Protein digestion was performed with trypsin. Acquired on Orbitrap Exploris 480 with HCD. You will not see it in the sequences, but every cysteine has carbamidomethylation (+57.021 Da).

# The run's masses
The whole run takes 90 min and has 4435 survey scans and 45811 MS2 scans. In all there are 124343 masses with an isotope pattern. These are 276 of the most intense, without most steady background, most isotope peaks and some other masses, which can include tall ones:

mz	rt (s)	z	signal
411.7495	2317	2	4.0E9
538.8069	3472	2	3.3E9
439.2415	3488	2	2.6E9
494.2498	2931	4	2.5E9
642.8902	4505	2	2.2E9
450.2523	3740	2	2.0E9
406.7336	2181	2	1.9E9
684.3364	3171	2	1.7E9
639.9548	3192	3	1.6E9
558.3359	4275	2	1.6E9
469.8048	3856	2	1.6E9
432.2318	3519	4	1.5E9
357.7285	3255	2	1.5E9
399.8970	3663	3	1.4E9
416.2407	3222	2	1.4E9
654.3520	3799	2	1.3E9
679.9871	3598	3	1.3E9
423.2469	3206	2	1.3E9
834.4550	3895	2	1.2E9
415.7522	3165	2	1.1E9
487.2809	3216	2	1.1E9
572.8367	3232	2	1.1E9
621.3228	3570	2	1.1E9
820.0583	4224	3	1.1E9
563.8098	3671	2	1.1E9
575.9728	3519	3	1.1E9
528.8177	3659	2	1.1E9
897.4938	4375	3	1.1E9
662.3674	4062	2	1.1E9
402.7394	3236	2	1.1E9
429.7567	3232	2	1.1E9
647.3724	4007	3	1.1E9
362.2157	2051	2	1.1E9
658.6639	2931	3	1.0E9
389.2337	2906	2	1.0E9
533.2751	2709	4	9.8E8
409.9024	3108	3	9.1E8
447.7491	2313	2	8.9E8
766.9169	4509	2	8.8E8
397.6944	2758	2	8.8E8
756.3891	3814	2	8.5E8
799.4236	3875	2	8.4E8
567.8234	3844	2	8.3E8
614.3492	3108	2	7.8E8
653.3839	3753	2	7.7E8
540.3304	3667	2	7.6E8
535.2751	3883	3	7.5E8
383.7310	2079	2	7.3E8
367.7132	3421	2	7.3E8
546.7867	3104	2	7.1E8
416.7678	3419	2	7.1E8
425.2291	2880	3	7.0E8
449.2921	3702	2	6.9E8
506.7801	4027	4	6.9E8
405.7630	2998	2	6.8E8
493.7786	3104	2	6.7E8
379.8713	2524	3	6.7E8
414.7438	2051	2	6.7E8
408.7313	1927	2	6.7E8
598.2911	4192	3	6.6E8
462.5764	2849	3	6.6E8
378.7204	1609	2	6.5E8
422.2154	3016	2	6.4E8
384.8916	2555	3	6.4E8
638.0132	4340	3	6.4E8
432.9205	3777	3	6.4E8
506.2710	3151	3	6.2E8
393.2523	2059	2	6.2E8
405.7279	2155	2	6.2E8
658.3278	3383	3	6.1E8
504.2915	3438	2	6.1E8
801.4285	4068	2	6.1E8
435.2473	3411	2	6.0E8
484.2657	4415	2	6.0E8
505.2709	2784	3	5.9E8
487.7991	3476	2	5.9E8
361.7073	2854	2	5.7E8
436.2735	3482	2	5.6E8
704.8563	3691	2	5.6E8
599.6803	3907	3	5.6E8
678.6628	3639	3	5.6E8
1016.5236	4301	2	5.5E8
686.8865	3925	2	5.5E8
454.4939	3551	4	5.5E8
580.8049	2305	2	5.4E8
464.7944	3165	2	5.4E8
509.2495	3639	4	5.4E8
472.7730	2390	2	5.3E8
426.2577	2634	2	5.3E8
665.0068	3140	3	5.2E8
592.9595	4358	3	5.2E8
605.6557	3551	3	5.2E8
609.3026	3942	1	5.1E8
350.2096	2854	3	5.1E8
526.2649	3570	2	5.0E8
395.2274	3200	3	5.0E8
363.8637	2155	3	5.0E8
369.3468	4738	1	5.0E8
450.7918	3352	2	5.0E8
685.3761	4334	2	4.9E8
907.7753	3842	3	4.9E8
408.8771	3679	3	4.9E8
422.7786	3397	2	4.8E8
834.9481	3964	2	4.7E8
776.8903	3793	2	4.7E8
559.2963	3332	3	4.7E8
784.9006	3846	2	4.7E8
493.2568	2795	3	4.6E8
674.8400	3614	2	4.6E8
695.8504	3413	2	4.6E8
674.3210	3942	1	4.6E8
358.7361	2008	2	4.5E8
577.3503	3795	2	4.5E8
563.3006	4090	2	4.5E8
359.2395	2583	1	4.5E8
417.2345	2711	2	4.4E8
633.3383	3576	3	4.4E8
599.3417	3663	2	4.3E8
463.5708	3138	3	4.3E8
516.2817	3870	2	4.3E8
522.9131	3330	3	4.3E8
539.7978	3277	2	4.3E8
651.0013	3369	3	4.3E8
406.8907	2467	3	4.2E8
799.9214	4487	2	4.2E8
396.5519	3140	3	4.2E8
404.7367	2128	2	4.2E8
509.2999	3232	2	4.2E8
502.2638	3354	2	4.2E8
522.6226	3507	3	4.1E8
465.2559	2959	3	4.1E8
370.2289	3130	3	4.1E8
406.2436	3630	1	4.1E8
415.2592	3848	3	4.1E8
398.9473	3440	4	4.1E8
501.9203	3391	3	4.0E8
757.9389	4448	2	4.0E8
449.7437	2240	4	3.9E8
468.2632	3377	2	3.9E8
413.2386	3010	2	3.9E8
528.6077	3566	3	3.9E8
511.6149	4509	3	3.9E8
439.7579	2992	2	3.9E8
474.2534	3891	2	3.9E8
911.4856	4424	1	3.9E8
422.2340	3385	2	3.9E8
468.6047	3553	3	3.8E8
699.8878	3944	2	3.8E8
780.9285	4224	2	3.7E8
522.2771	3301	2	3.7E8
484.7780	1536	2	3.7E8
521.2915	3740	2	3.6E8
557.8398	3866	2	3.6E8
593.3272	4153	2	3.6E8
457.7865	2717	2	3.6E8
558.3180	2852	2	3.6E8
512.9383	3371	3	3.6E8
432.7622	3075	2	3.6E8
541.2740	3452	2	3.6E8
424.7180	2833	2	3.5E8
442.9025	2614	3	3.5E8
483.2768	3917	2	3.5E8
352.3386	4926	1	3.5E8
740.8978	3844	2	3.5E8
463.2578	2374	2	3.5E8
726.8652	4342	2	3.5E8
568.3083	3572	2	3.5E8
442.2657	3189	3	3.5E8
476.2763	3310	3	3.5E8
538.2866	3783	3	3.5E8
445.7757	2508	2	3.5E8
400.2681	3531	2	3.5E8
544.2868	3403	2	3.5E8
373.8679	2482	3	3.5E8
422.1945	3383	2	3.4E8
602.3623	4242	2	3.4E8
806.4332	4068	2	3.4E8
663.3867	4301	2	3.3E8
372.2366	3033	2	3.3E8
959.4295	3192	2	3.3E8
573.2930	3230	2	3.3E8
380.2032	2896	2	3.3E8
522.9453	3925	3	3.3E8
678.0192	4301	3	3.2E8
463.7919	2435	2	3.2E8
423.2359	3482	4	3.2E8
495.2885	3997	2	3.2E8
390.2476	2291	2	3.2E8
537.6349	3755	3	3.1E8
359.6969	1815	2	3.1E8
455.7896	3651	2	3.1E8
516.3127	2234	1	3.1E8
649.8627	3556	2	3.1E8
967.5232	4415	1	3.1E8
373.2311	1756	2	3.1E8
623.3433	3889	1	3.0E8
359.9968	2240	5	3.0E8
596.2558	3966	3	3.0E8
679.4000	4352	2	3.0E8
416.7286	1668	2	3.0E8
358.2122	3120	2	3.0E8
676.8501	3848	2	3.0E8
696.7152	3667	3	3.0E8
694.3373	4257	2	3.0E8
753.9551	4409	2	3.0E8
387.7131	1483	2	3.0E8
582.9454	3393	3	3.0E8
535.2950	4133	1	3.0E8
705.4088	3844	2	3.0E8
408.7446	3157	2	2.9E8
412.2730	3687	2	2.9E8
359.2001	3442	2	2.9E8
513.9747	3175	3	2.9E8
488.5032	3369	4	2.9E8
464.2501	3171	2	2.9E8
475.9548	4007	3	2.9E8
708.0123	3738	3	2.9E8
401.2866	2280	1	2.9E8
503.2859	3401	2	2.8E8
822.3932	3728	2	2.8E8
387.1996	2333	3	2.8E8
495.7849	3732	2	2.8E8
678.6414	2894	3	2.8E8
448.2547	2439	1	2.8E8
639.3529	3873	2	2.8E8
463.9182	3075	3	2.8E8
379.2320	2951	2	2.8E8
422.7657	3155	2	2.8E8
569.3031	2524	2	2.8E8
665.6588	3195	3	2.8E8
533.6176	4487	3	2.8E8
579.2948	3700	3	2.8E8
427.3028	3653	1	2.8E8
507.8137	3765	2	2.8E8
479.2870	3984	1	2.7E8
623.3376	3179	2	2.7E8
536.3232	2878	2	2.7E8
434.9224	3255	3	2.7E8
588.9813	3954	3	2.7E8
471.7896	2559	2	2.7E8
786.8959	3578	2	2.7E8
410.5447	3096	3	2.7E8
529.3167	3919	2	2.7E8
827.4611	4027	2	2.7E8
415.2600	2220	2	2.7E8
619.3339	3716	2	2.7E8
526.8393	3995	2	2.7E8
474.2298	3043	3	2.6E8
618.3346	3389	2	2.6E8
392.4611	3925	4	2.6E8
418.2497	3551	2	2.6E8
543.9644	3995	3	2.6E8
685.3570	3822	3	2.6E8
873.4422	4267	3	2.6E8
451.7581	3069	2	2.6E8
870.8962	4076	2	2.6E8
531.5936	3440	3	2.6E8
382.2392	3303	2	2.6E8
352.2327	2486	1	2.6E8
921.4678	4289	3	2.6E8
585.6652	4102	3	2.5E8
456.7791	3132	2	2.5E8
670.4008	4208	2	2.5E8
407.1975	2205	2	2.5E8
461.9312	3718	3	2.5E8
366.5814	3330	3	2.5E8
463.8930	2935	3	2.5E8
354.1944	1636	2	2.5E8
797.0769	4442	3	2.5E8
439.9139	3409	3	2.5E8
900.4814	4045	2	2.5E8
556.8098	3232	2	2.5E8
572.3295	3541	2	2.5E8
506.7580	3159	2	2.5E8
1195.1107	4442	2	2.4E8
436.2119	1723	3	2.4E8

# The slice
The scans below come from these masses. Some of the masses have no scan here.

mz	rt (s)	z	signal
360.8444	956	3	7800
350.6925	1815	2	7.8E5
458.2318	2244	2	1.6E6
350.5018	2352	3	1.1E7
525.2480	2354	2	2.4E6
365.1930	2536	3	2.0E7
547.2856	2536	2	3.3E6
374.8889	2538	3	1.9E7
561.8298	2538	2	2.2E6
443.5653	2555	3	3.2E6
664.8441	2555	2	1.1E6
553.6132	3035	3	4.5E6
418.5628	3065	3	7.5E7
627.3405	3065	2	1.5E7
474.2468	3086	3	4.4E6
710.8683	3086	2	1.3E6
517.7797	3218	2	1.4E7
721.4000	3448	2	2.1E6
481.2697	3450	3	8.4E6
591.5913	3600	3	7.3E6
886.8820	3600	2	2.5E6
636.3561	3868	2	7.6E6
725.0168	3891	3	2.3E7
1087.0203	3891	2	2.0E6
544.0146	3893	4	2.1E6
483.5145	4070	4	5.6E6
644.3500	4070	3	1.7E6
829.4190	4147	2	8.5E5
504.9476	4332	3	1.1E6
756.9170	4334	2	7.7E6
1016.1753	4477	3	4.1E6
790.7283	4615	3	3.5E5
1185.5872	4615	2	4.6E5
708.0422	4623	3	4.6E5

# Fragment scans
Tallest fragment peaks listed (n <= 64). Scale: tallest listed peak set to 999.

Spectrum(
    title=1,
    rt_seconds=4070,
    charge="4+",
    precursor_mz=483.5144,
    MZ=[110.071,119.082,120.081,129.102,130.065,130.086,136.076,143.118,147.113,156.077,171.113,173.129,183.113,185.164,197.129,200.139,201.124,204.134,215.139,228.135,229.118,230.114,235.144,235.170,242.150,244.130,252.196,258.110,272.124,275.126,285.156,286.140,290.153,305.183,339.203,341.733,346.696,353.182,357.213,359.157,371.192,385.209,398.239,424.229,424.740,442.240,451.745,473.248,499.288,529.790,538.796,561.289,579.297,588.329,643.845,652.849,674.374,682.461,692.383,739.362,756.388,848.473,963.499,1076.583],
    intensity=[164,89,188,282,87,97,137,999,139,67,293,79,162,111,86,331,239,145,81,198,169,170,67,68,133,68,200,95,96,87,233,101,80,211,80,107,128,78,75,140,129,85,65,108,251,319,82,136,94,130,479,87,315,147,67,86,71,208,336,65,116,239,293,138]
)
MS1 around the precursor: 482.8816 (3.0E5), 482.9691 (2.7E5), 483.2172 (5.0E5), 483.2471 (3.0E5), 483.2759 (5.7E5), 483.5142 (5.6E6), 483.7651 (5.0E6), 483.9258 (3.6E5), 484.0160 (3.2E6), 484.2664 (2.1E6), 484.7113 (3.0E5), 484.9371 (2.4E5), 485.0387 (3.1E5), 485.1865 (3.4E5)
Fragment assignments:
147.113 → y1
204.134 → y2
305.183 → y3
442.240 → y4
579.297 → y5
290.153 → y5^2+
692.383 → y6
346.696 → y6^2+
848.473 → y8
424.740 → y8^2+
963.499 → y9
1076.583 → y10
538.796 → y10^2+
588.329 → y11^2+
652.849 → y12^2+
171.113 → b2
285.156 → b3
398.239 → b4
499.288 → b5
756.388 → b7
129.102 → y1-H2O
130.086 → y1-NH3
424.229 → y4-H2O
561.289 → y5-H2O
674.374 → y6-H2O
473.248 → y9-H2O^2+
529.790 → y10-H2O^2+
643.845 → y12-H2O^2+
739.362 → b7-NH3
143.118 → a2
197.129 → internal LT-H2O
200.139 → internal LN-CO
201.124 → internal EV-CO
215.139 → internal LT
228.135 → internal LN
229.118 → internal EV
230.114 → internal TQ
258.110 → internal QE
272.124 → internal DGV
275.126 → internal HH
286.140 → internal LDG
359.157 → internal TQE
385.209 → internal VLDG
110.071 → imm(H)
Best match: GLNLTQEVLDGVLHHTGK
Certainty: very strong
Lower-ranked matches: n/a

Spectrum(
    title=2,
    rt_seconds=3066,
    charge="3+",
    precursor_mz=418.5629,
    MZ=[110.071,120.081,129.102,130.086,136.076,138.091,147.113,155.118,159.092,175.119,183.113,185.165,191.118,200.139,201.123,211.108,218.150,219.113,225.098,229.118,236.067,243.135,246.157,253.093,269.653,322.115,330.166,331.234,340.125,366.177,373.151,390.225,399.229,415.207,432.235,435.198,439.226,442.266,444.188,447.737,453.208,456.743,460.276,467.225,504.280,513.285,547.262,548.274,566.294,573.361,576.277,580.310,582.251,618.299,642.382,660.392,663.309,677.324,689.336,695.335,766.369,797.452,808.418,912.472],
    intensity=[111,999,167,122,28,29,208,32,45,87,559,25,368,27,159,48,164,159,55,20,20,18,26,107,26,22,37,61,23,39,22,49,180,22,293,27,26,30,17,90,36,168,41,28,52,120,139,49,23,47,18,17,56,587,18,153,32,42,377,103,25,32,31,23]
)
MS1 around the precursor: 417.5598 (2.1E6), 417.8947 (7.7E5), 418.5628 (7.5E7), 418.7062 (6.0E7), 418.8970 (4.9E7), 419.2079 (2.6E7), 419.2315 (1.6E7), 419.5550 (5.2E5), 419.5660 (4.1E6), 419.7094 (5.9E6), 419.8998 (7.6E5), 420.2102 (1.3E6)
Fragment assignments:
147.113 → y1
218.150 → y2
331.234 → y3
460.276 → y4
573.361 → y5
660.392 → y6
797.452 → y7
399.229 → y7^2+
912.472 → y8
456.743 → y8^2+
513.285 → y9^2+
229.118 → b2
129.102 → y1-H2O
130.086 → y1-NH3
200.139 → y2-H2O
442.266 → y4-H2O
642.382 → y6-H2O
390.225 → y7-H2O^2+
447.737 → y8-H2O^2+
504.280 → y9-H2O^2+
211.108 → b2-H2O
576.277 → b5-H2O
663.309 → b6-H2O
201.123 → a2
322.115 → internal DHS-H2O
330.166 → internal SLE
340.125 → internal DHS
366.177 → internal LDH
453.208 → internal LDHS
467.225 → internal HSLE
110.071 → imm(H)
Best match: EVLDHSLEIAK
Certainty: very strong
Lower-ranked matches: n/a

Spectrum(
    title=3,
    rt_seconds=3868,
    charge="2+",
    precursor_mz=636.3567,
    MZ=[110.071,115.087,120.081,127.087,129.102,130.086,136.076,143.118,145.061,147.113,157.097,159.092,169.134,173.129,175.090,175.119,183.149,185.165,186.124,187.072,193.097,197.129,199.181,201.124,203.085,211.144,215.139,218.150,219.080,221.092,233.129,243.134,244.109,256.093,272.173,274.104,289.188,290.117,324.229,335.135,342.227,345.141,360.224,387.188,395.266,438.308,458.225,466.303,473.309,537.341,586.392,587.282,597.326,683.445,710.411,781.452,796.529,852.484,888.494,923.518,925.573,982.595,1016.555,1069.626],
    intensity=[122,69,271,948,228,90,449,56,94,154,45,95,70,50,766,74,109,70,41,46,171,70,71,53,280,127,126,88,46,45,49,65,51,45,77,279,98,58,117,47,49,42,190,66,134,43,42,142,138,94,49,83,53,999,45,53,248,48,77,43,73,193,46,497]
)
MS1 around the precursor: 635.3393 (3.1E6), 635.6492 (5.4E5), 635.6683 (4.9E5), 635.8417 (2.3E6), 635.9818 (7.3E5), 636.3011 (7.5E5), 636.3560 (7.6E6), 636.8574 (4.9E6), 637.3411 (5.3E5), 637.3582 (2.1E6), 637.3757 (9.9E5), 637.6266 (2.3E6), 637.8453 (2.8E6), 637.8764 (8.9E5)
Fragment assignments:
147.113 → y1
218.150 → y2
289.188 → y3
360.224 → y4
473.309 → y5
586.392 → y6
683.445 → y7
342.227 → y7^2+
796.529 → y8
925.573 → y9
982.595 → y10
1069.626 → y11
203.085 → b2
290.117 → b3
129.102 → y1-H2O
130.086 → y1-NH3
201.124 → y2-NH3
175.090 → a2
145.061 → internal SG
183.149 → internal LP-CO
187.072 → internal GE
211.144 → internal LP
215.139 → internal EL-CO
219.080 → internal MS
243.134 → internal EL
256.093 → internal SGE-H2O
274.104 → internal SGE
324.229 → internal LPL
387.188 → internal SGEL
395.266 → internal PLLA
466.303 → internal PLLAA
537.341 → internal PLLAAA
Best match: AMSGELPLLAAAK
Certainty: very strong
Lower-ranked matches: n/a

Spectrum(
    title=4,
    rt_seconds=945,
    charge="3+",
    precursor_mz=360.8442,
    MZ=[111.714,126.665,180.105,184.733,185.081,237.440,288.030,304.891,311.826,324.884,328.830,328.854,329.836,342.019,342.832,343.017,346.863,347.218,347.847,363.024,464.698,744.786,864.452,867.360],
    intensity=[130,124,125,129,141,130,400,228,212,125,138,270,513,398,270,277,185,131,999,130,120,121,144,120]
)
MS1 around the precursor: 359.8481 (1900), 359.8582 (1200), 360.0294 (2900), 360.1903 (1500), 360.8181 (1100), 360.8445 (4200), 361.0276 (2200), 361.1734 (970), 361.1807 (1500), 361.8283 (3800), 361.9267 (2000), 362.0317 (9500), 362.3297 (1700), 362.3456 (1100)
Fragment assignments: no ion series assigned
Best match: no reliable match

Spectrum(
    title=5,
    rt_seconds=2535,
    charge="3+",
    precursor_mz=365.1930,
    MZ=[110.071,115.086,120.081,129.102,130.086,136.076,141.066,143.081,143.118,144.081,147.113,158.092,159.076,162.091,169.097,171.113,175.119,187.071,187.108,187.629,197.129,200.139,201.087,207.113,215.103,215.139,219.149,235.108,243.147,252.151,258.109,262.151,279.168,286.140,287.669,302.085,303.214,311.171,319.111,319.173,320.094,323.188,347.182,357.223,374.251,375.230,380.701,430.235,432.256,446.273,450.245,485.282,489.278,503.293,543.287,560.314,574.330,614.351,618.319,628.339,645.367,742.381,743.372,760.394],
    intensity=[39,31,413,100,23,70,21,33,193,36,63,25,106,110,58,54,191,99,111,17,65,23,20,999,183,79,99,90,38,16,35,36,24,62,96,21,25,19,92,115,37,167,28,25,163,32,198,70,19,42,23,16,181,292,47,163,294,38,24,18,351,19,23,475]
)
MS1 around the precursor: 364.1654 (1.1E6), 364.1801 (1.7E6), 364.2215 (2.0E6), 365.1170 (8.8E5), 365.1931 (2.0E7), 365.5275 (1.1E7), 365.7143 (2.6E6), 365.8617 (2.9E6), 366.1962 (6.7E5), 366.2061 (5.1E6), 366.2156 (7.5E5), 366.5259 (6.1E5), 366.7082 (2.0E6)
Fragment assignments:
175.119 → y1
303.214 → y2
374.251 → y3
187.629 → y3^2+
503.293 → y4
252.151 → y4^2+
574.330 → y5
287.669 → y5^2+
645.367 → y6
323.188 → y6^2+
760.394 → y7
380.701 → y7^2+
430.235 → y8^2+
235.108 → b2
158.092 → y1-NH3
357.223 → y3-NH3
485.282 → y4-H2O
243.147 → y4-H2O^2+
628.339 → y6-NH3
742.381 → y7-H2O
743.372 → y7-NH3
207.113 → a2
115.086 → internal AA-CO
143.081 → internal AA
159.076 → internal DA-CO
187.071 → internal DA
187.108 → internal VD-CO
200.139 → internal AK
201.087 → internal AE
215.103 → internal VD
258.109 → internal DAA
286.140 → internal VDA
120.081 → imm(F)
Best match: SFVDAAEAKR
Certainty: very strong
Lower-ranked matches: n/a

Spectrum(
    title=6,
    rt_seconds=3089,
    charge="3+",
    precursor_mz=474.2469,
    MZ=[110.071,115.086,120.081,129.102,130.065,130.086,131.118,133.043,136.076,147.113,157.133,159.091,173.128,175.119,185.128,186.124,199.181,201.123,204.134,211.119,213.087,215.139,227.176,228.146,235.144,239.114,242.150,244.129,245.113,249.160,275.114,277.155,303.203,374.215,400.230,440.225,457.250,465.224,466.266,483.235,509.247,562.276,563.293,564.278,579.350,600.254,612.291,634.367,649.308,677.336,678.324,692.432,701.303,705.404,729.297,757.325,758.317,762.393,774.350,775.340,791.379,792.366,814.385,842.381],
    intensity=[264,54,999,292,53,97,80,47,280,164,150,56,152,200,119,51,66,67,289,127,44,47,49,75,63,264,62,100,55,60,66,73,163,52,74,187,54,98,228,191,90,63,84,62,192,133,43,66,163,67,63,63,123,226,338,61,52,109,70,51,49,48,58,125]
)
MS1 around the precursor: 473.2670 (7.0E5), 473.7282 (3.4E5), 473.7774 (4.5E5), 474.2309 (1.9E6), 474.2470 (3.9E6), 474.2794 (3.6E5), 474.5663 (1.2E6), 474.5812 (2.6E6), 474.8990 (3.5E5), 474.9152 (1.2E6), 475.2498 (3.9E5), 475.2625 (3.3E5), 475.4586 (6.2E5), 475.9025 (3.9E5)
Fragment assignments:
147.113 → y1
204.134 → y2
303.203 → y3
466.266 → y4
579.350 → y5
692.432 → y6
228.146 → b2
440.225 → b4
600.254 → b5
729.297 → b6
842.381 → b7
129.102 → y1-H2O
130.086 → y1-NH3
186.124 → y2-H2O
211.119 → b2-NH3
701.303 → a6
814.385 → a7
133.043 → imm(C(cam))
136.076 → imm(Y)
Best match: ARPDCELIYVGK
Certainty: very strong
Lower-ranked matches: n/a

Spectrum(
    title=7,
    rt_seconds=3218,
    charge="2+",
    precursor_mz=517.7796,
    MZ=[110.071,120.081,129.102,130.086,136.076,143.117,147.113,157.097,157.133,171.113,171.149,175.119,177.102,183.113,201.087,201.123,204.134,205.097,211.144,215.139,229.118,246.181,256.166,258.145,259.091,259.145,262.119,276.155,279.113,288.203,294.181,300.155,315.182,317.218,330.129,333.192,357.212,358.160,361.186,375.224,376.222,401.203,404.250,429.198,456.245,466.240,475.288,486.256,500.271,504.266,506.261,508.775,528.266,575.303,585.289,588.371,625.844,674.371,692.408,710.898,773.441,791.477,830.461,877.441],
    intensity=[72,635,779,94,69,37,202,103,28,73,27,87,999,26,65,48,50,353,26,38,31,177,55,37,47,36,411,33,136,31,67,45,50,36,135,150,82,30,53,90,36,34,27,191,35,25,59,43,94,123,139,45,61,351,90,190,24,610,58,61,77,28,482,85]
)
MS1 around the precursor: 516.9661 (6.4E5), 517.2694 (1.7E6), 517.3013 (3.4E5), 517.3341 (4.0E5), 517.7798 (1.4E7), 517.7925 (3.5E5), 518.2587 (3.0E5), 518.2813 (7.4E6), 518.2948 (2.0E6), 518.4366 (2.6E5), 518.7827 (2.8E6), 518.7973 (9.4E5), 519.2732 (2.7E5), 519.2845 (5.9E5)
Fragment assignments:
147.113 → y1
246.181 → y2
375.224 → y3
504.266 → y4
575.303 → y5
674.371 → y6
773.441 → y7
830.461 → y8
205.097 → b2
262.119 → b3
361.186 → b4
129.102 → y1-H2O
130.086 → y1-NH3
357.212 → y3-H2O
486.256 → y4-H2O
177.102 → a2
333.192 → a4
508.775 → p-H2O^2+
143.117 → internal VA-CO
157.097 → internal GV
171.113 → internal VA
201.087 → internal AE
201.123 → internal EV-CO
229.118 → internal EV
256.166 → internal GVV
259.091 → internal EE
300.155 → internal VAE
330.129 → internal AEE
358.160 → internal EEV
429.198 → internal VAEE
120.081 → imm(F)
Best match: GFGVVAEEVK
Certainty: very strong
Lower-ranked matches: n/a

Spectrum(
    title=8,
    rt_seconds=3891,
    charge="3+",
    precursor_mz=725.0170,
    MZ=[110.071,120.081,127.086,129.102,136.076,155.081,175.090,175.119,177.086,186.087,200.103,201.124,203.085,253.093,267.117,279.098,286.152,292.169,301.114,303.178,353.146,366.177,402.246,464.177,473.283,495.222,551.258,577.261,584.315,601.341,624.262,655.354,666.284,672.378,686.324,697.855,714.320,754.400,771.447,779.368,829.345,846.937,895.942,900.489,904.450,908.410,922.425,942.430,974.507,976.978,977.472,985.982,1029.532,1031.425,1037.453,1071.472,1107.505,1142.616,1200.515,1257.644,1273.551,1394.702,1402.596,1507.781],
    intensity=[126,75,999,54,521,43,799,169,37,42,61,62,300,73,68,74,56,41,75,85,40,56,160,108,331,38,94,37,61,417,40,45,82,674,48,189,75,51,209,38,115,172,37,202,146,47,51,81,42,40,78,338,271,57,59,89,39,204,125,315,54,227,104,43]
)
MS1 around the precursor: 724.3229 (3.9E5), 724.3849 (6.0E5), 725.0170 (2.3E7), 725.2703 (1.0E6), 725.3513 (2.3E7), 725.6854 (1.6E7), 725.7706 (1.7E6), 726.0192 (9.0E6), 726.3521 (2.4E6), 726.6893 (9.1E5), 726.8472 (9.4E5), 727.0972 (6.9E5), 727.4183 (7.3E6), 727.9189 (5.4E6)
Fragment assignments:
175.119 → y1
303.178 → y2
402.246 → y3
473.283 → y4
601.341 → y5
672.378 → y6
771.447 → y7
900.489 → y8
1029.532 → y9
1142.616 → y10
1257.644 → y11
1394.702 → y12
697.855 → y12^2+
1507.781 → y13
754.400 → y13^2+
846.937 → y15^2+
904.450 → y16^2+
985.982 → y17^2+
203.085 → b2
1031.425 → b9
1273.551 → b11
1402.596 → b12
286.152 → y2-NH3
584.315 → y5-NH3
655.354 → y6-NH3
895.942 → y16-NH3^2+
976.978 → y17-H2O^2+
977.472 → y17-NH3^2+
175.090 → a2
186.087 → internal GQ
200.103 → internal AQ
253.093 → internal HD
279.098 → internal YD
301.114 → internal DGQ
366.177 → internal IHD
464.177 → internal YDGQ
495.222 → internal HDIE
110.071 → imm(H)
136.076 → imm(Y)
Best match: AMYDGQIHDIEEVAQAVQR
Certainty: very strong
Lower-ranked matches: n/a

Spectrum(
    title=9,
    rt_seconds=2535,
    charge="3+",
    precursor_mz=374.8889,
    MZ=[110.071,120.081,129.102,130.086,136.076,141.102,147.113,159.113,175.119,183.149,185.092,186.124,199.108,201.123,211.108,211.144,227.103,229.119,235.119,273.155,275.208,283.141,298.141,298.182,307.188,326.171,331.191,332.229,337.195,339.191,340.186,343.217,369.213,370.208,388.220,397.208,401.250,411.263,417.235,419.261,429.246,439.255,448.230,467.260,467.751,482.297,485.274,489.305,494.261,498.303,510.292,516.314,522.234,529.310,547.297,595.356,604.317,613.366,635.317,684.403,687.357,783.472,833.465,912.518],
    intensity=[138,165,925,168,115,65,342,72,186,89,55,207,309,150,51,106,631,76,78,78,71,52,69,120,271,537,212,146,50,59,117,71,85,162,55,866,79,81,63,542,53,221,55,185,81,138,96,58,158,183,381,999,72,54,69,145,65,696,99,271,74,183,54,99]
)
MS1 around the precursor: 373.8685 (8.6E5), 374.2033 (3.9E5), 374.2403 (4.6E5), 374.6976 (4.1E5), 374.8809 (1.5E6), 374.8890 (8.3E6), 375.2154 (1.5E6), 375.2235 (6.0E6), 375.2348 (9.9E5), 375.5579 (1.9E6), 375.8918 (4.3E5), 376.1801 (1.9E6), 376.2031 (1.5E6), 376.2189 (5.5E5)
Fragment assignments:
147.113 → y1
275.208 → y2
332.229 → y3
419.261 → y4
516.314 → y5
613.366 → y6
307.188 → y6^2+
684.403 → y7
783.472 → y8
912.518 → y9
337.195 → y10^3+
211.144 → b2
340.186 → b3
439.255 → b4
510.292 → b5
129.102 → y1-H2O
130.086 → y1-NH3
401.250 → y4-H2O
498.303 → y5-H2O
595.356 → y6-H2O
298.182 → y6-H2O^2+
183.149 → a2
411.263 → a4
482.297 → a5
369.213 → p-NH3^3+
185.092 → internal PS
186.124 → internal GK
199.108 → internal PE-CO
201.123 → internal EV-CO
211.108 → internal EV-H2O
227.103 → internal PE
229.119 → internal EV
273.155 → internal SGK
326.171 → internal PEV
370.208 → internal PSGK
397.208 → internal PEVA
467.260 → internal PPSGK
494.261 → internal PEVAP
Best match: IPEVAPPSGKK
Certainty: very strong
Lower-ranked matches: n/a

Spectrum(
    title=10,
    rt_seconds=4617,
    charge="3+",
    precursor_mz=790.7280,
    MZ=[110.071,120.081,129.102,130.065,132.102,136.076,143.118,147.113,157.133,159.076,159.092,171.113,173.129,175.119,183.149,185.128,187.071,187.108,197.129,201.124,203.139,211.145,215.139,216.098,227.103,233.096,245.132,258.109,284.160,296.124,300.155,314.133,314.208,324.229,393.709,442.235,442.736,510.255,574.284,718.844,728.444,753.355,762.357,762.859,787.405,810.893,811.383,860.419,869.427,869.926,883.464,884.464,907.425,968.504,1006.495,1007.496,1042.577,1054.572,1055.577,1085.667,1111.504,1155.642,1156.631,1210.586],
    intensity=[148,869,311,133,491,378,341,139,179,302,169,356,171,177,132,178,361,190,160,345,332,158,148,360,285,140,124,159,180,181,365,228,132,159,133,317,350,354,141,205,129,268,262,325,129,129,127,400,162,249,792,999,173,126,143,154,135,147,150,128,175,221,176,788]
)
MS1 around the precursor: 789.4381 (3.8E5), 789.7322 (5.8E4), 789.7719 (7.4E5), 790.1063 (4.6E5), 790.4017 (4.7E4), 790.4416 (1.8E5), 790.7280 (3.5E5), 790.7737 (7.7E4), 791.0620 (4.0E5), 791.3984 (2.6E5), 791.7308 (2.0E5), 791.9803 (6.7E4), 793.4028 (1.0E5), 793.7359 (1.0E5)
Fragment assignments:
132.102 → y1
203.139 → y2
171.113 → b2
300.155 → b3
907.425 → b9
1006.495 → b10
1210.586 → b12
718.844 → b14^2+
762.357 → b15^2+
869.427 → b17^2+
185.128 → y2-H2O
860.419 → b17-H2O^2+
143.118 → a2
258.109 → internal ADA
296.124 → internal PES-H2O
314.133 → internal PES
110.071 → imm(H)
120.081 → imm(F)
762.859 → b15^2+ 13C
869.926 → b17^2+ 13C
1007.496 → b10 13C
Best match: VAENDLAGHVGFPESITMIADAL
Certainty: strong
Lower-ranked matches: n/a

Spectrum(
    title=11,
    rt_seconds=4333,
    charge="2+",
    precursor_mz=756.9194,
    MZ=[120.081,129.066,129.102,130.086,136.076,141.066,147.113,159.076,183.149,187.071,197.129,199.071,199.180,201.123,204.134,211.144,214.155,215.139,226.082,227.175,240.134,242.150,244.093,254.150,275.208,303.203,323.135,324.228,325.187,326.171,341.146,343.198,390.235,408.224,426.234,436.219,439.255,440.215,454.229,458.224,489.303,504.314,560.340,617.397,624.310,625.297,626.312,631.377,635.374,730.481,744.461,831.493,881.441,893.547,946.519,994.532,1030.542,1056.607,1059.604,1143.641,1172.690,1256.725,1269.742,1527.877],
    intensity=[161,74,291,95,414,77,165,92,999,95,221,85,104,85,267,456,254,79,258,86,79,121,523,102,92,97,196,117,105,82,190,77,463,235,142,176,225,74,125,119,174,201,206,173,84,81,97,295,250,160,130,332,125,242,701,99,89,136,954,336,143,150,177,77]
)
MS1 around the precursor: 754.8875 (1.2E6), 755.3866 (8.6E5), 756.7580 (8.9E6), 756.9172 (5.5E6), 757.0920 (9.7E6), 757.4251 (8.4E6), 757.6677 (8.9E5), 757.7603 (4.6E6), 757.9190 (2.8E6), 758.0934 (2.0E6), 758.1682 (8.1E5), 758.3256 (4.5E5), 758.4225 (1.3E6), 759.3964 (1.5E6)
Fragment assignments:
147.113 → y1
204.134 → y2
303.203 → y3
390.235 → y4
489.303 → y5
560.340 → y6
631.377 → y7
744.461 → y8
831.493 → y9
946.519 → y10
1059.604 → y11
1172.690 → y12
1269.742 → y13
635.374 → y13^2+
244.093 → b2
341.146 → b3
454.229 → b4
129.102 → y1-H2O
130.086 → y1-NH3
226.082 → b2-H2O
323.135 → b3-H2O
436.219 → b4-H2O
426.234 → a4
183.149 → internal PI-CO
199.180 → internal IL-CO
201.123 → internal SL
211.144 → internal PI
227.175 → internal IL
242.150 → internal AAV
324.228 → internal PIL
325.187 → internal NPI
343.198 → internal SLAA
439.255 → internal PILD
Best match: ENPILDSLAAVSVGK
Certainty: very strong
Lower-ranked matches: n/a

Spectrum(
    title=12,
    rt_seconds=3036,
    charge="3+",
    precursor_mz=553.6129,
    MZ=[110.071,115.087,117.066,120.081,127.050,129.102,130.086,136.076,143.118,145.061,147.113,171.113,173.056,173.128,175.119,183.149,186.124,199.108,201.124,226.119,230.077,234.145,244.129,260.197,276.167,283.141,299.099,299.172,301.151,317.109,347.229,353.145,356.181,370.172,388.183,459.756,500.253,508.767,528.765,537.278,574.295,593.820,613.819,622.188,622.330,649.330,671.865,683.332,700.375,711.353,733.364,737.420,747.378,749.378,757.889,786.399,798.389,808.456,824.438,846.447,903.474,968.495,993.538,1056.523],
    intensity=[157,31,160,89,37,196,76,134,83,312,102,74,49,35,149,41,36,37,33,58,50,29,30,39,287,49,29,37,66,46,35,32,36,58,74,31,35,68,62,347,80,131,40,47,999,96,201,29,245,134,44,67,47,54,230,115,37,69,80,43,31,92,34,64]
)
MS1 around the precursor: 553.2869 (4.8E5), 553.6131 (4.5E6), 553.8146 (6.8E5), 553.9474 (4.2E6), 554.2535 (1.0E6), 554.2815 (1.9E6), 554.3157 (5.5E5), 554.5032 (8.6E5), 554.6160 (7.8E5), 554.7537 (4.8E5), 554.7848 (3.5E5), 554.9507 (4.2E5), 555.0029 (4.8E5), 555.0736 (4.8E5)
Fragment assignments:
175.119 → y1
276.167 → y2
649.330 → y5
508.767 → y8^2+
537.278 → y9^2+
593.820 → y10^2+
622.330 → y11^2+
671.865 → y12^2+
700.375 → y13^2+
757.889 → y14^2+
786.399 → y15^2+
145.061 → b2
317.109 → b4
388.183 → y3-NH3
500.253 → y8-NH3^2+
1056.523 → y9-NH3
528.765 → y9-NH3^2+
613.819 → y11-NH3^2+
749.378 → y14-NH3^2+
127.050 → b2-H2O
299.099 → b4-H2O
683.332 → b14-H2O^2+
117.066 → a2
143.118 → internal GL-CO
171.113 → internal GL
173.056 → internal GN[Deamidated]
230.077 → internal GN[Deamidated]G
120.081 → imm(F)
Best match: SGN[Deamidated]GVGLGPNRPFETR
Certainty: very strong
Lower-ranked matches: n/a

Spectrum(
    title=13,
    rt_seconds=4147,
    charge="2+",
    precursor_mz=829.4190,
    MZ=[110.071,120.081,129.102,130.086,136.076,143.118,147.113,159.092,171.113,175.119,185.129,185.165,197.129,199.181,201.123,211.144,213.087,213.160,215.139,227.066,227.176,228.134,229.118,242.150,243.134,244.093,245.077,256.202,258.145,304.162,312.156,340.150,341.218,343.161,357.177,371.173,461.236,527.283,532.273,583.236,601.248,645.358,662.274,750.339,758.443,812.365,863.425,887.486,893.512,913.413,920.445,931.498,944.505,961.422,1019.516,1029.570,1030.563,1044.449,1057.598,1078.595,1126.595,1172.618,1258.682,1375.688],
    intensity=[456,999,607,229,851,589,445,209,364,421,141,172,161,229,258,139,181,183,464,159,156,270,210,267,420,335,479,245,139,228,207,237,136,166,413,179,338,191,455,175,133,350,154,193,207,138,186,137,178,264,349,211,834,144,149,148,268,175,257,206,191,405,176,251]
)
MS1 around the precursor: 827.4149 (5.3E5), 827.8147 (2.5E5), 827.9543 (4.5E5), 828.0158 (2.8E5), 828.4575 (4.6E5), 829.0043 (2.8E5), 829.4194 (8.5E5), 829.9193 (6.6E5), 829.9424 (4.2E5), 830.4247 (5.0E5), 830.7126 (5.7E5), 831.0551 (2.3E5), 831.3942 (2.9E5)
Fragment assignments:
147.113 → y1
461.236 → y5
532.273 → y6
645.358 → y7
758.443 → y8
887.486 → y9
944.505 → y10
1057.598 → y11
1172.618 → y12
245.077 → b2
601.248 → b5
129.102 → y1-H2O
130.086 → y1-NH3
258.145 → y2-H2O
227.066 → b2-H2O
340.150 → b3-H2O
583.236 → b5-H2O
242.150 → internal LAG
357.177 → internal DIQ
Best match: EDIQDLGEILAGGAEK
Certainty: very strong
Lower-ranked matches: n/a

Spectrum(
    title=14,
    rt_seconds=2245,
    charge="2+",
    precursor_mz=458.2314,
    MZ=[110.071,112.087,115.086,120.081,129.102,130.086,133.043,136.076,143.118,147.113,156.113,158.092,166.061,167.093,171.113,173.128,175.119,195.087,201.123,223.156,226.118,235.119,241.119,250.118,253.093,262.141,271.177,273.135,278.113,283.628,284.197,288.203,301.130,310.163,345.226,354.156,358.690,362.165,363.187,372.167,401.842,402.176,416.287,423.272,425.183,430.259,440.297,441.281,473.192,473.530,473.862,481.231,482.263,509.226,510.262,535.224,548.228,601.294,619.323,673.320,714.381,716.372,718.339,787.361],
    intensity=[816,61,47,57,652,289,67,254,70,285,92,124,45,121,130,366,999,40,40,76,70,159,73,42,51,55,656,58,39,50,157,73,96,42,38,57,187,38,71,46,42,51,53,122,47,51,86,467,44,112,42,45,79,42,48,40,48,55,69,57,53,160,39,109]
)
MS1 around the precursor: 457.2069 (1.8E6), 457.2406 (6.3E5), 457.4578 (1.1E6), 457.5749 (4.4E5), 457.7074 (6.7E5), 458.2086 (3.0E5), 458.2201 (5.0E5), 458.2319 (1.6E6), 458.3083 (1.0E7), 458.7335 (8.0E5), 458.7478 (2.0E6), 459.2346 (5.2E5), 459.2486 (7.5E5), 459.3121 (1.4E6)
Fragment assignments:
147.113 → y1
262.141 → y2
363.187 → y3
510.262 → y4
673.320 → y5
787.361 → y6
129.102 → y1-H2O
130.086 → y1-NH3
226.118 → b2-NH3
120.081 → imm(F)
136.076 → imm(Y)
Best match: KNYFTDK
Certainty: strong
Lower-ranked matches: n/a

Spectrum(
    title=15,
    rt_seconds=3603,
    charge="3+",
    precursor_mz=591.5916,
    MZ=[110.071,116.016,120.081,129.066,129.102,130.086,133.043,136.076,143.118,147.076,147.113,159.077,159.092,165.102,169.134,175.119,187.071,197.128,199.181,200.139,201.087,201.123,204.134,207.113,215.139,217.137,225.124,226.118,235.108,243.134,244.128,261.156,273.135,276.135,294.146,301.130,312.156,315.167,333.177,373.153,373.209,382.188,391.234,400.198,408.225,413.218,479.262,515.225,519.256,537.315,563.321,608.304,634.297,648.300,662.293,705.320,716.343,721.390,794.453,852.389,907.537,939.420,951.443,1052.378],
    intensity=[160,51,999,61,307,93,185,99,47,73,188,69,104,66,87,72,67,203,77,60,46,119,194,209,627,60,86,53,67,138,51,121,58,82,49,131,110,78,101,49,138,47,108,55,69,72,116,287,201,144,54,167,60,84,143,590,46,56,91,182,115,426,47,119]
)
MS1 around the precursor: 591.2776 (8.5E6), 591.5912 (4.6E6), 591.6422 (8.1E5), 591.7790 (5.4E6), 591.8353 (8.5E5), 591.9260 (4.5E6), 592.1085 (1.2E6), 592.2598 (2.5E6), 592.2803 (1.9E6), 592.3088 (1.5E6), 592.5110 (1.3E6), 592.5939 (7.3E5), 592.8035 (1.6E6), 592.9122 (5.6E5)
Fragment assignments:
147.113 → y1
261.156 → y2
408.225 → y3
479.262 → y4
608.304 → y5
721.390 → y6
951.443 → y8
301.130 → b2
400.198 → b3
515.225 → b4
662.293 → b5
1052.378 → b8
129.102 → y1-H2O
130.086 → y1-NH3
244.128 → y2-NH3
382.188 → b3-H2O
273.135 → a2
634.297 → a5
110.071 → imm(H)
120.081 → imm(F)
133.043 → imm(C(cam))
136.076 → imm(Y)
Best match: HYVDFCDDIEAFNK
Certainty: very strong
Lower-ranked matches: n/a
Apparently also in the isolation window: ELSFGEWEGK [z=2] - y2 204.134, b2 243.134, y3 333.177, y4 519.256, y5 648.300, y6 705.320, y7 852.389, y8 939.420

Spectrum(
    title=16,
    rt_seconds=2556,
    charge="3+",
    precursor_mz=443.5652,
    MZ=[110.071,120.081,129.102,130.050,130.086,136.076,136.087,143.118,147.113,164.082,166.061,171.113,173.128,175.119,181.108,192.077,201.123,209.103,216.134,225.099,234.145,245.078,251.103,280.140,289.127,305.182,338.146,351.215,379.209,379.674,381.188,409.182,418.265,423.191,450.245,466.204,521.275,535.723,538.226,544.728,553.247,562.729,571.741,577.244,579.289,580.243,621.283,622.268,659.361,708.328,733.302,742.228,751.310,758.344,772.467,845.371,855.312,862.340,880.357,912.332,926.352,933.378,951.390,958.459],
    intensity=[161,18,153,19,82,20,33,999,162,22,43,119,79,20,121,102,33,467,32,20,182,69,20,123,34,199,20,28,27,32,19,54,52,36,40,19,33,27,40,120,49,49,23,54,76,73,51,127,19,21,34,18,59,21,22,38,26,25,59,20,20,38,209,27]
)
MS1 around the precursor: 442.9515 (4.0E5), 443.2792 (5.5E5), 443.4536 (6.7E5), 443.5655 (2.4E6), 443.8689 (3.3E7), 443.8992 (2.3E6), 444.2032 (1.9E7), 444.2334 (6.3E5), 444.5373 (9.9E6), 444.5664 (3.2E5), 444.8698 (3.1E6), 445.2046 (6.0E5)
Fragment assignments:
147.113 → y1
621.283 → y6
758.344 → y7
379.674 → y7^2+
845.371 → y8
423.191 → y8^2+
958.459 → y9
171.113 → b2
129.102 → y1-H2O
130.086 → y1-NH3
143.118 → a2
110.071 → imm(H)
Best match: GISIISHGSSNEK
Certainty: strong
Lower-ranked matches: n/a

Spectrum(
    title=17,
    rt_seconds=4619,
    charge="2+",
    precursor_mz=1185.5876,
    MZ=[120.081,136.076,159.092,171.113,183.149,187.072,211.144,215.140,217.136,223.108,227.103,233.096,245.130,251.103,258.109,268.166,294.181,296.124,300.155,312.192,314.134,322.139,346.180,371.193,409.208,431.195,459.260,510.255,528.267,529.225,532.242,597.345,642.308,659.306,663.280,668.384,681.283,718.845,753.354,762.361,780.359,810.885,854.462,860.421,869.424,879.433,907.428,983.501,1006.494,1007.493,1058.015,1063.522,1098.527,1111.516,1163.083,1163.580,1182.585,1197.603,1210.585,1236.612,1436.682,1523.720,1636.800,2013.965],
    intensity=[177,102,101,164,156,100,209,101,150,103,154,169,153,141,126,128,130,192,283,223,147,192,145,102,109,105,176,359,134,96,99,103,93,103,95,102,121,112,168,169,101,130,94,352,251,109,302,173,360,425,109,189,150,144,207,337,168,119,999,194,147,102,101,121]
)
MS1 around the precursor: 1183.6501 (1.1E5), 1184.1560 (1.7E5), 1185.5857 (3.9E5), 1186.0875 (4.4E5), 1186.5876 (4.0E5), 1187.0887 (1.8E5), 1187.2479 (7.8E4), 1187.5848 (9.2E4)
The same neutral mass as scan 10, at another charge and at about the same time. The peaks in common include scan 10's b2, b3, b9, b10, b12, b14^2+, b15^2+ and b17^2+.
Fragment assignments:
171.113 → b2
300.155 → b3
529.225 → b5
642.308 → b6
907.428 → b9
1006.494 → b10
1063.522 → b11
1210.585 → b12
1436.682 → b14
718.845 → b14^2+
1523.720 → b15
762.361 → b15^2+
1636.800 → b16
869.424 → b17^2+
371.193 → y4-H2O
860.421 → b17-H2O^2+
879.433 → a9
1182.585 → a12
258.109 → internal ADA
296.124 → internal PES-H2O
314.134 → internal PES
346.180 → internal ITM
431.195 → internal GFPE
459.260 → internal ITMI
528.267 → internal PESIT
659.306 → internal PESITM
120.081 → imm(F)
1007.493 → b10 13C
Best match: VAENDLAGHVGFPESITMIADAL
Certainty: very strong
Lower-ranked matches: n/a

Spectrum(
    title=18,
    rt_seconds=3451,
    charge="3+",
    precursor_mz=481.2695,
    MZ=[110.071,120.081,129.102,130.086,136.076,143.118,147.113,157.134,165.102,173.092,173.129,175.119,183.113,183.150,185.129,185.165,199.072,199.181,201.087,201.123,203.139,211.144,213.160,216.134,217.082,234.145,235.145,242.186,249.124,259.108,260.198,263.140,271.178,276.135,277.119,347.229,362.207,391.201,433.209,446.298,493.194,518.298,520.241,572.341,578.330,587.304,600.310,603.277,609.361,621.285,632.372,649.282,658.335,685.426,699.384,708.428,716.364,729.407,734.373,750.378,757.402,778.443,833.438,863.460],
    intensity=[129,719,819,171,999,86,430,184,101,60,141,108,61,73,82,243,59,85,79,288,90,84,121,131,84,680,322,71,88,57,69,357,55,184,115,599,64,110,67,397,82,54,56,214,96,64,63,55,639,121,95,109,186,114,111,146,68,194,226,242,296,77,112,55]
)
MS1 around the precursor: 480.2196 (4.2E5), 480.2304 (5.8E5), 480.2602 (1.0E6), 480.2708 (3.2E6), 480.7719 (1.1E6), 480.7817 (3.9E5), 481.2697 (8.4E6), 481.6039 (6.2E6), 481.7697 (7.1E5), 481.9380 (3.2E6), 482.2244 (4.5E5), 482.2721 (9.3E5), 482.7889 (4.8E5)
Fragment assignments:
147.113 → y1
234.145 → y2
347.229 → y3
446.298 → y4
609.361 → y5
708.428 → y6
242.186 → b2
518.298 → b4
734.373 → b6
833.438 → b7
129.102 → y1-H2O
130.086 → y1-NH3
216.134 → y2-H2O
716.364 → b6-H2O
173.129 → internal LS-CO
183.113 → internal LS-H2O
185.165 → internal VL-CO
199.072 → internal ES-H2O
201.123 → internal LS
213.160 → internal VL
217.082 → internal ES
235.145 → internal VY-CO
249.124 → internal FE-CO
259.108 → internal FE-H2O
263.140 → internal VY
277.119 → internal FE
362.207 → internal VYV
493.194 → internal FESE
120.081 → imm(F)
136.076 → imm(Y)
Best match: IKFESEVYVLSK
Certainty: very strong
Lower-ranked matches: n/a

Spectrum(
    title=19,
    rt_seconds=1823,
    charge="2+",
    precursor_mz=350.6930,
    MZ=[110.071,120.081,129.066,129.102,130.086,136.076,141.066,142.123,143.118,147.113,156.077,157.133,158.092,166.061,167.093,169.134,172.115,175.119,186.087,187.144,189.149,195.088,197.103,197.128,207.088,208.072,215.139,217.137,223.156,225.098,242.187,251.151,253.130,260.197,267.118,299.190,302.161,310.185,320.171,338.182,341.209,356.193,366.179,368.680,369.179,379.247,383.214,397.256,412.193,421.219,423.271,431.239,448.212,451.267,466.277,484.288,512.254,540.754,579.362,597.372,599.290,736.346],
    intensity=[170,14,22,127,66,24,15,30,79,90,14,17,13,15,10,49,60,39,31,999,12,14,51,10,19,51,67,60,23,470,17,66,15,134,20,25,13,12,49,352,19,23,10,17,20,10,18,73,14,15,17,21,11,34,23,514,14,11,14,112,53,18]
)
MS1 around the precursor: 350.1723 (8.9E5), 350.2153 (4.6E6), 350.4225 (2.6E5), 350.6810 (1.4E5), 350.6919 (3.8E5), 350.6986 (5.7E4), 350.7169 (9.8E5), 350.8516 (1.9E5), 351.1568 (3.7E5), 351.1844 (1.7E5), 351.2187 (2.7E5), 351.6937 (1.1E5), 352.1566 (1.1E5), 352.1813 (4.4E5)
Fragment assignments: no ion series assigned
Best match: unassigned

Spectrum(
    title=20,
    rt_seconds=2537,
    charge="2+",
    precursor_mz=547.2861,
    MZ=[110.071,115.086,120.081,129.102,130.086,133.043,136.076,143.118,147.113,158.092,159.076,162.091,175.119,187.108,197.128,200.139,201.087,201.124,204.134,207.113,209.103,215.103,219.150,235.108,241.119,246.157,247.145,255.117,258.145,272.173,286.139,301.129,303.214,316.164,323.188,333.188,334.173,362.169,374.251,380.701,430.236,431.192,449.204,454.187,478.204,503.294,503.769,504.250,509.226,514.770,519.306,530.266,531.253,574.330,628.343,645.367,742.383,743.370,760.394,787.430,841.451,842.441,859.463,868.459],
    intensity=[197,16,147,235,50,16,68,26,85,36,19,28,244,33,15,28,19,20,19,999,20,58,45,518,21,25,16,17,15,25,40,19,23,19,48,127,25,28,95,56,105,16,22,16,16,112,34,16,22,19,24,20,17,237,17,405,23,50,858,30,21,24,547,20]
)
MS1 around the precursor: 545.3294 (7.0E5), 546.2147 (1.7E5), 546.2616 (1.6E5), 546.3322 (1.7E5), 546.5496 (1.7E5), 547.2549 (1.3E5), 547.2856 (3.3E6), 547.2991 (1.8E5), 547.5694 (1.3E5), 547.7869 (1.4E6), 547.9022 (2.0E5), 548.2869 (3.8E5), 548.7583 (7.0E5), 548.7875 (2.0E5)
Same neutral mass as scan 5, at another charge and at about the same time. Shared peaks include scan 5's y3, y4, y5, y6, y6^2+, y7, y7^2+ and y8^2+.
Fragment assignments:
175.119 → y1
303.214 → y2
374.251 → y3
503.294 → y4
574.330 → y5
645.367 → y6
323.188 → y6^2+
760.394 → y7
380.701 → y7^2+
859.463 → y8
430.236 → y8^2+
503.769 → y9^2+
235.108 → b2
334.173 → b3
449.204 → b4
158.092 → y1-NH3
628.343 → y6-NH3
742.383 → y7-H2O
743.370 → y7-NH3
841.451 → y8-H2O
842.441 → y8-NH3
316.164 → b3-H2O
431.192 → b4-H2O
207.113 → a2
187.108 → internal VD-CO
200.139 → internal AK
201.087 → internal AE
215.103 → internal VD
219.150 → internal FV-CO
247.145 → internal FV
286.139 → internal VDA
362.169 → internal FVD
120.081 → imm(F)
Best match: SFVDAAEAKR
Certainty: very strong
Lower-ranked matches: n/a

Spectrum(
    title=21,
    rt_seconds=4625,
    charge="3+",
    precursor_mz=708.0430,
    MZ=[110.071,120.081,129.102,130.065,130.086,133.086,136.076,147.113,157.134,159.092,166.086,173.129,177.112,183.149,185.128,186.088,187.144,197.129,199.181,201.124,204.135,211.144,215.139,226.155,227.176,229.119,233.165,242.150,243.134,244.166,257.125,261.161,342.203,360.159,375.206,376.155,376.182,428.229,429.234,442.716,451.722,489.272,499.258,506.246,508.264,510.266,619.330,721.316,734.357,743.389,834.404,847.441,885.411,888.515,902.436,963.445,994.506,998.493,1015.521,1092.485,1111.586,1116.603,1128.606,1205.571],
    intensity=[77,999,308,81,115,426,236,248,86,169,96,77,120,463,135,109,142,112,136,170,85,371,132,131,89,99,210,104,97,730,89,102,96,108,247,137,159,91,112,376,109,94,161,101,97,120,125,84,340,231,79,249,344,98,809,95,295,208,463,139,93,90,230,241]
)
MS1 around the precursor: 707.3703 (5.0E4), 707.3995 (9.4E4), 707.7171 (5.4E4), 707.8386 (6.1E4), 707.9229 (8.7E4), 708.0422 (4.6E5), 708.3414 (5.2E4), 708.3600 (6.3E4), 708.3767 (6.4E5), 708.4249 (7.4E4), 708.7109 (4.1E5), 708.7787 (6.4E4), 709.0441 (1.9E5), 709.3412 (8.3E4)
Fragment assignments:
147.113 → y1
244.166 → y2
375.206 → y3
506.246 → y4
619.330 → y5
734.357 → y6
847.441 → y7
994.506 → y8
902.436 → b7
451.722 → b7^2+
1015.521 → b8
508.264 → b8^2+
1128.606 → b9
129.102 → y1-H2O
130.086 → y1-NH3
226.155 → y2-H2O
510.266 → b4-NH3
885.411 → b7-NH3
442.716 → b7-H2O^2+
998.493 → b8-NH3
499.258 → b8-H2O^2+
1111.586 → b9-NH3
743.389 → b12-H2O^2+
199.181 → internal II-CO
201.124 → internal DI-CO
215.139 → internal EL-CO
227.176 → internal II
229.119 → internal DI
233.165 → internal IF-CO
243.134 → internal EL
261.161 → internal IF
342.203 → internal DII
360.159 → internal DIM
489.272 → internal DIIF
120.081 → imm(F)
136.076 → imm(Y)
Best match: QELRPYDIIFLDIMMPK
Certainty: very strong
Lower-ranked matches: n/a

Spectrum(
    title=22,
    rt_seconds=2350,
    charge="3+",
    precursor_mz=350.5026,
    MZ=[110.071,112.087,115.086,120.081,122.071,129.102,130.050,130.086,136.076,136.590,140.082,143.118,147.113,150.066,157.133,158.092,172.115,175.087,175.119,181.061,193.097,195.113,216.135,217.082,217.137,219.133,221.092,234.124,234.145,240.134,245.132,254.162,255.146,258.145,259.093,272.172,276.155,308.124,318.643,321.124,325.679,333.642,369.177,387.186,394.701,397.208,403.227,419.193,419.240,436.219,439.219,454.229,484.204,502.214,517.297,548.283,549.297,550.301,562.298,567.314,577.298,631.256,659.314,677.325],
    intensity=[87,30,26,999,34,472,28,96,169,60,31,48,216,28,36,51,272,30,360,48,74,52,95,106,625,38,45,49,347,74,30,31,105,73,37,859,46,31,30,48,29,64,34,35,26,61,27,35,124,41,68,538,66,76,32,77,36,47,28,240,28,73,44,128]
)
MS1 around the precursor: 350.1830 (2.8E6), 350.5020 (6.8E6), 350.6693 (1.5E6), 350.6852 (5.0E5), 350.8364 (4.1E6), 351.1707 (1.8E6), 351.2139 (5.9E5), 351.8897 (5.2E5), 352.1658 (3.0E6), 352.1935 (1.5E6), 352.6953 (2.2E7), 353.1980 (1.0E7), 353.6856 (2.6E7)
Fragment assignments:
175.119 → y1
272.172 → y2
136.590 → y2^2+
419.240 → y3
548.283 → y4
677.325 → y5
502.214 → b4
631.256 → b5
158.092 → y1-NH3
254.162 → y2-H2O
255.146 → y2-NH3
659.314 → y5-H2O
394.701 → y6-NH3^2+
484.204 → b4-H2O
217.082 → a2
240.134 → internal EK-H2O
258.145 → internal EK
259.093 → internal EE
369.177 → internal EKE-H2O
387.186 → internal EKE
112.087 → imm(R-NH3)
120.081 → imm(F)
Best match: DEKEEFPR
Certainty: very strong
Lower-ranked matches: n/a

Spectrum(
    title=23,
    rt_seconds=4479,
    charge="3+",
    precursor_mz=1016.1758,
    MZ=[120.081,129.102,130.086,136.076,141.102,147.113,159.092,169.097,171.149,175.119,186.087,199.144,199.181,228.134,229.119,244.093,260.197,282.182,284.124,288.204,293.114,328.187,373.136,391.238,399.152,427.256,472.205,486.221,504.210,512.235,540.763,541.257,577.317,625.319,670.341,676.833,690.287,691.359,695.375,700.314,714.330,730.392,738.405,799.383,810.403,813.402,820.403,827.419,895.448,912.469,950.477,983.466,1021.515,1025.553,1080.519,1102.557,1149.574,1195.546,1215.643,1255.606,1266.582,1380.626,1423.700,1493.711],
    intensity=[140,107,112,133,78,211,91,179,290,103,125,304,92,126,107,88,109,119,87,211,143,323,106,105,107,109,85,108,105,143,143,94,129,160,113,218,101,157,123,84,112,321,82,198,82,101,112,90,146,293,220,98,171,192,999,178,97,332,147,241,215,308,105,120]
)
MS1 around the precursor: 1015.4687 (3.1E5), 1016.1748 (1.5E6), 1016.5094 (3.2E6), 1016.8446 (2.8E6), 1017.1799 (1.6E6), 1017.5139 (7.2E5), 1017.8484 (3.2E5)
Fragment assignments:
147.113 → y1
260.197 → y2
391.238 → y3
577.317 → y4
691.359 → y5
820.403 → y6
983.466 → y7
1080.519 → y8
540.763 → y8^2+
1195.546 → y9
1266.582 → y10
1380.626 → y11
1493.711 → y12
813.402 → b7
129.102 → y1-H2O
130.086 → y1-NH3
282.182 → internal PAL
284.124 → internal DPA
328.187 → internal VEV
373.136 → internal NEE
399.152 → internal DDPA
472.205 → internal EVNE
486.221 → internal NEEL
504.210 → internal PYEN
690.287 → internal PYENW
136.076 → imm(Y)
159.092 → imm(W)
Best match: IVEVNEELIDDPALLNADPYENWMIK as its M+3 isotope
Certainty: very strong
Lower-ranked matches: n/a

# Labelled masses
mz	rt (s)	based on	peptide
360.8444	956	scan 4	unassigned
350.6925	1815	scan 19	unassigned
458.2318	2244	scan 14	KNYFTDK
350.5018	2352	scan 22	DEKEEFPR
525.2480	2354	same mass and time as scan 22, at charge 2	DEKEEFPR
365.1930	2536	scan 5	SFVDAAEAKR
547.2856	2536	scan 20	SFVDAAEAKR
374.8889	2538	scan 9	IPEVAPPSGKK
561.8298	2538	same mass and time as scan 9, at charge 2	IPEVAPPSGKK
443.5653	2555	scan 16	GISIISHGSSNEK
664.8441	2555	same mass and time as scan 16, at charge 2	GISIISHGSSNEK
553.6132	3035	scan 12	SGN[Deamidated]GVGLGPNRPFETR
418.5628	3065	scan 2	EVLDHSLEIAK
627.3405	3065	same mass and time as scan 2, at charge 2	EVLDHSLEIAK
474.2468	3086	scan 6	ARPDCELIYVGK
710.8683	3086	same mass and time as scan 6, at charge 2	ARPDCELIYVGK
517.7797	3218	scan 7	GFGVVAEEVK
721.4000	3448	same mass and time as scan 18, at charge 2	IKFESEVYVLSK
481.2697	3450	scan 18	IKFESEVYVLSK
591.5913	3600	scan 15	HYVDFCDDIEAFNK
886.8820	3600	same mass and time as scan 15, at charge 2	HYVDFCDDIEAFNK
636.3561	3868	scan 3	AMSGELPLLAAAK
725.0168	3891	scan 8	AMYDGQIHDIEEVAQAVQR
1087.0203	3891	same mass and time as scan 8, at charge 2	AMYDGQIHDIEEVAQAVQR
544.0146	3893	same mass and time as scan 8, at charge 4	AMYDGQIHDIEEVAQAVQR
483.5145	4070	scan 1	GLNLTQEVLDGVLHHTGK
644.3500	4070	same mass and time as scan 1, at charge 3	GLNLTQEVLDGVLHHTGK
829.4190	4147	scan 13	EDIQDLGEILAGGAEK
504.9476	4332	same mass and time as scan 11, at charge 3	ENPILDSLAAVSVGK
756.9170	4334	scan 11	ENPILDSLAAVSVGK
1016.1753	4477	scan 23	IVEVNEELIDDPALLNADPYENWMIK as its M+3 isotope
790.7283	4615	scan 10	VAENDLAGHVGFPESITMIADAL
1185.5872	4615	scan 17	VAENDLAGHVGFPESITMIADAL
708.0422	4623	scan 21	QELRPYDIIFLDIMMPK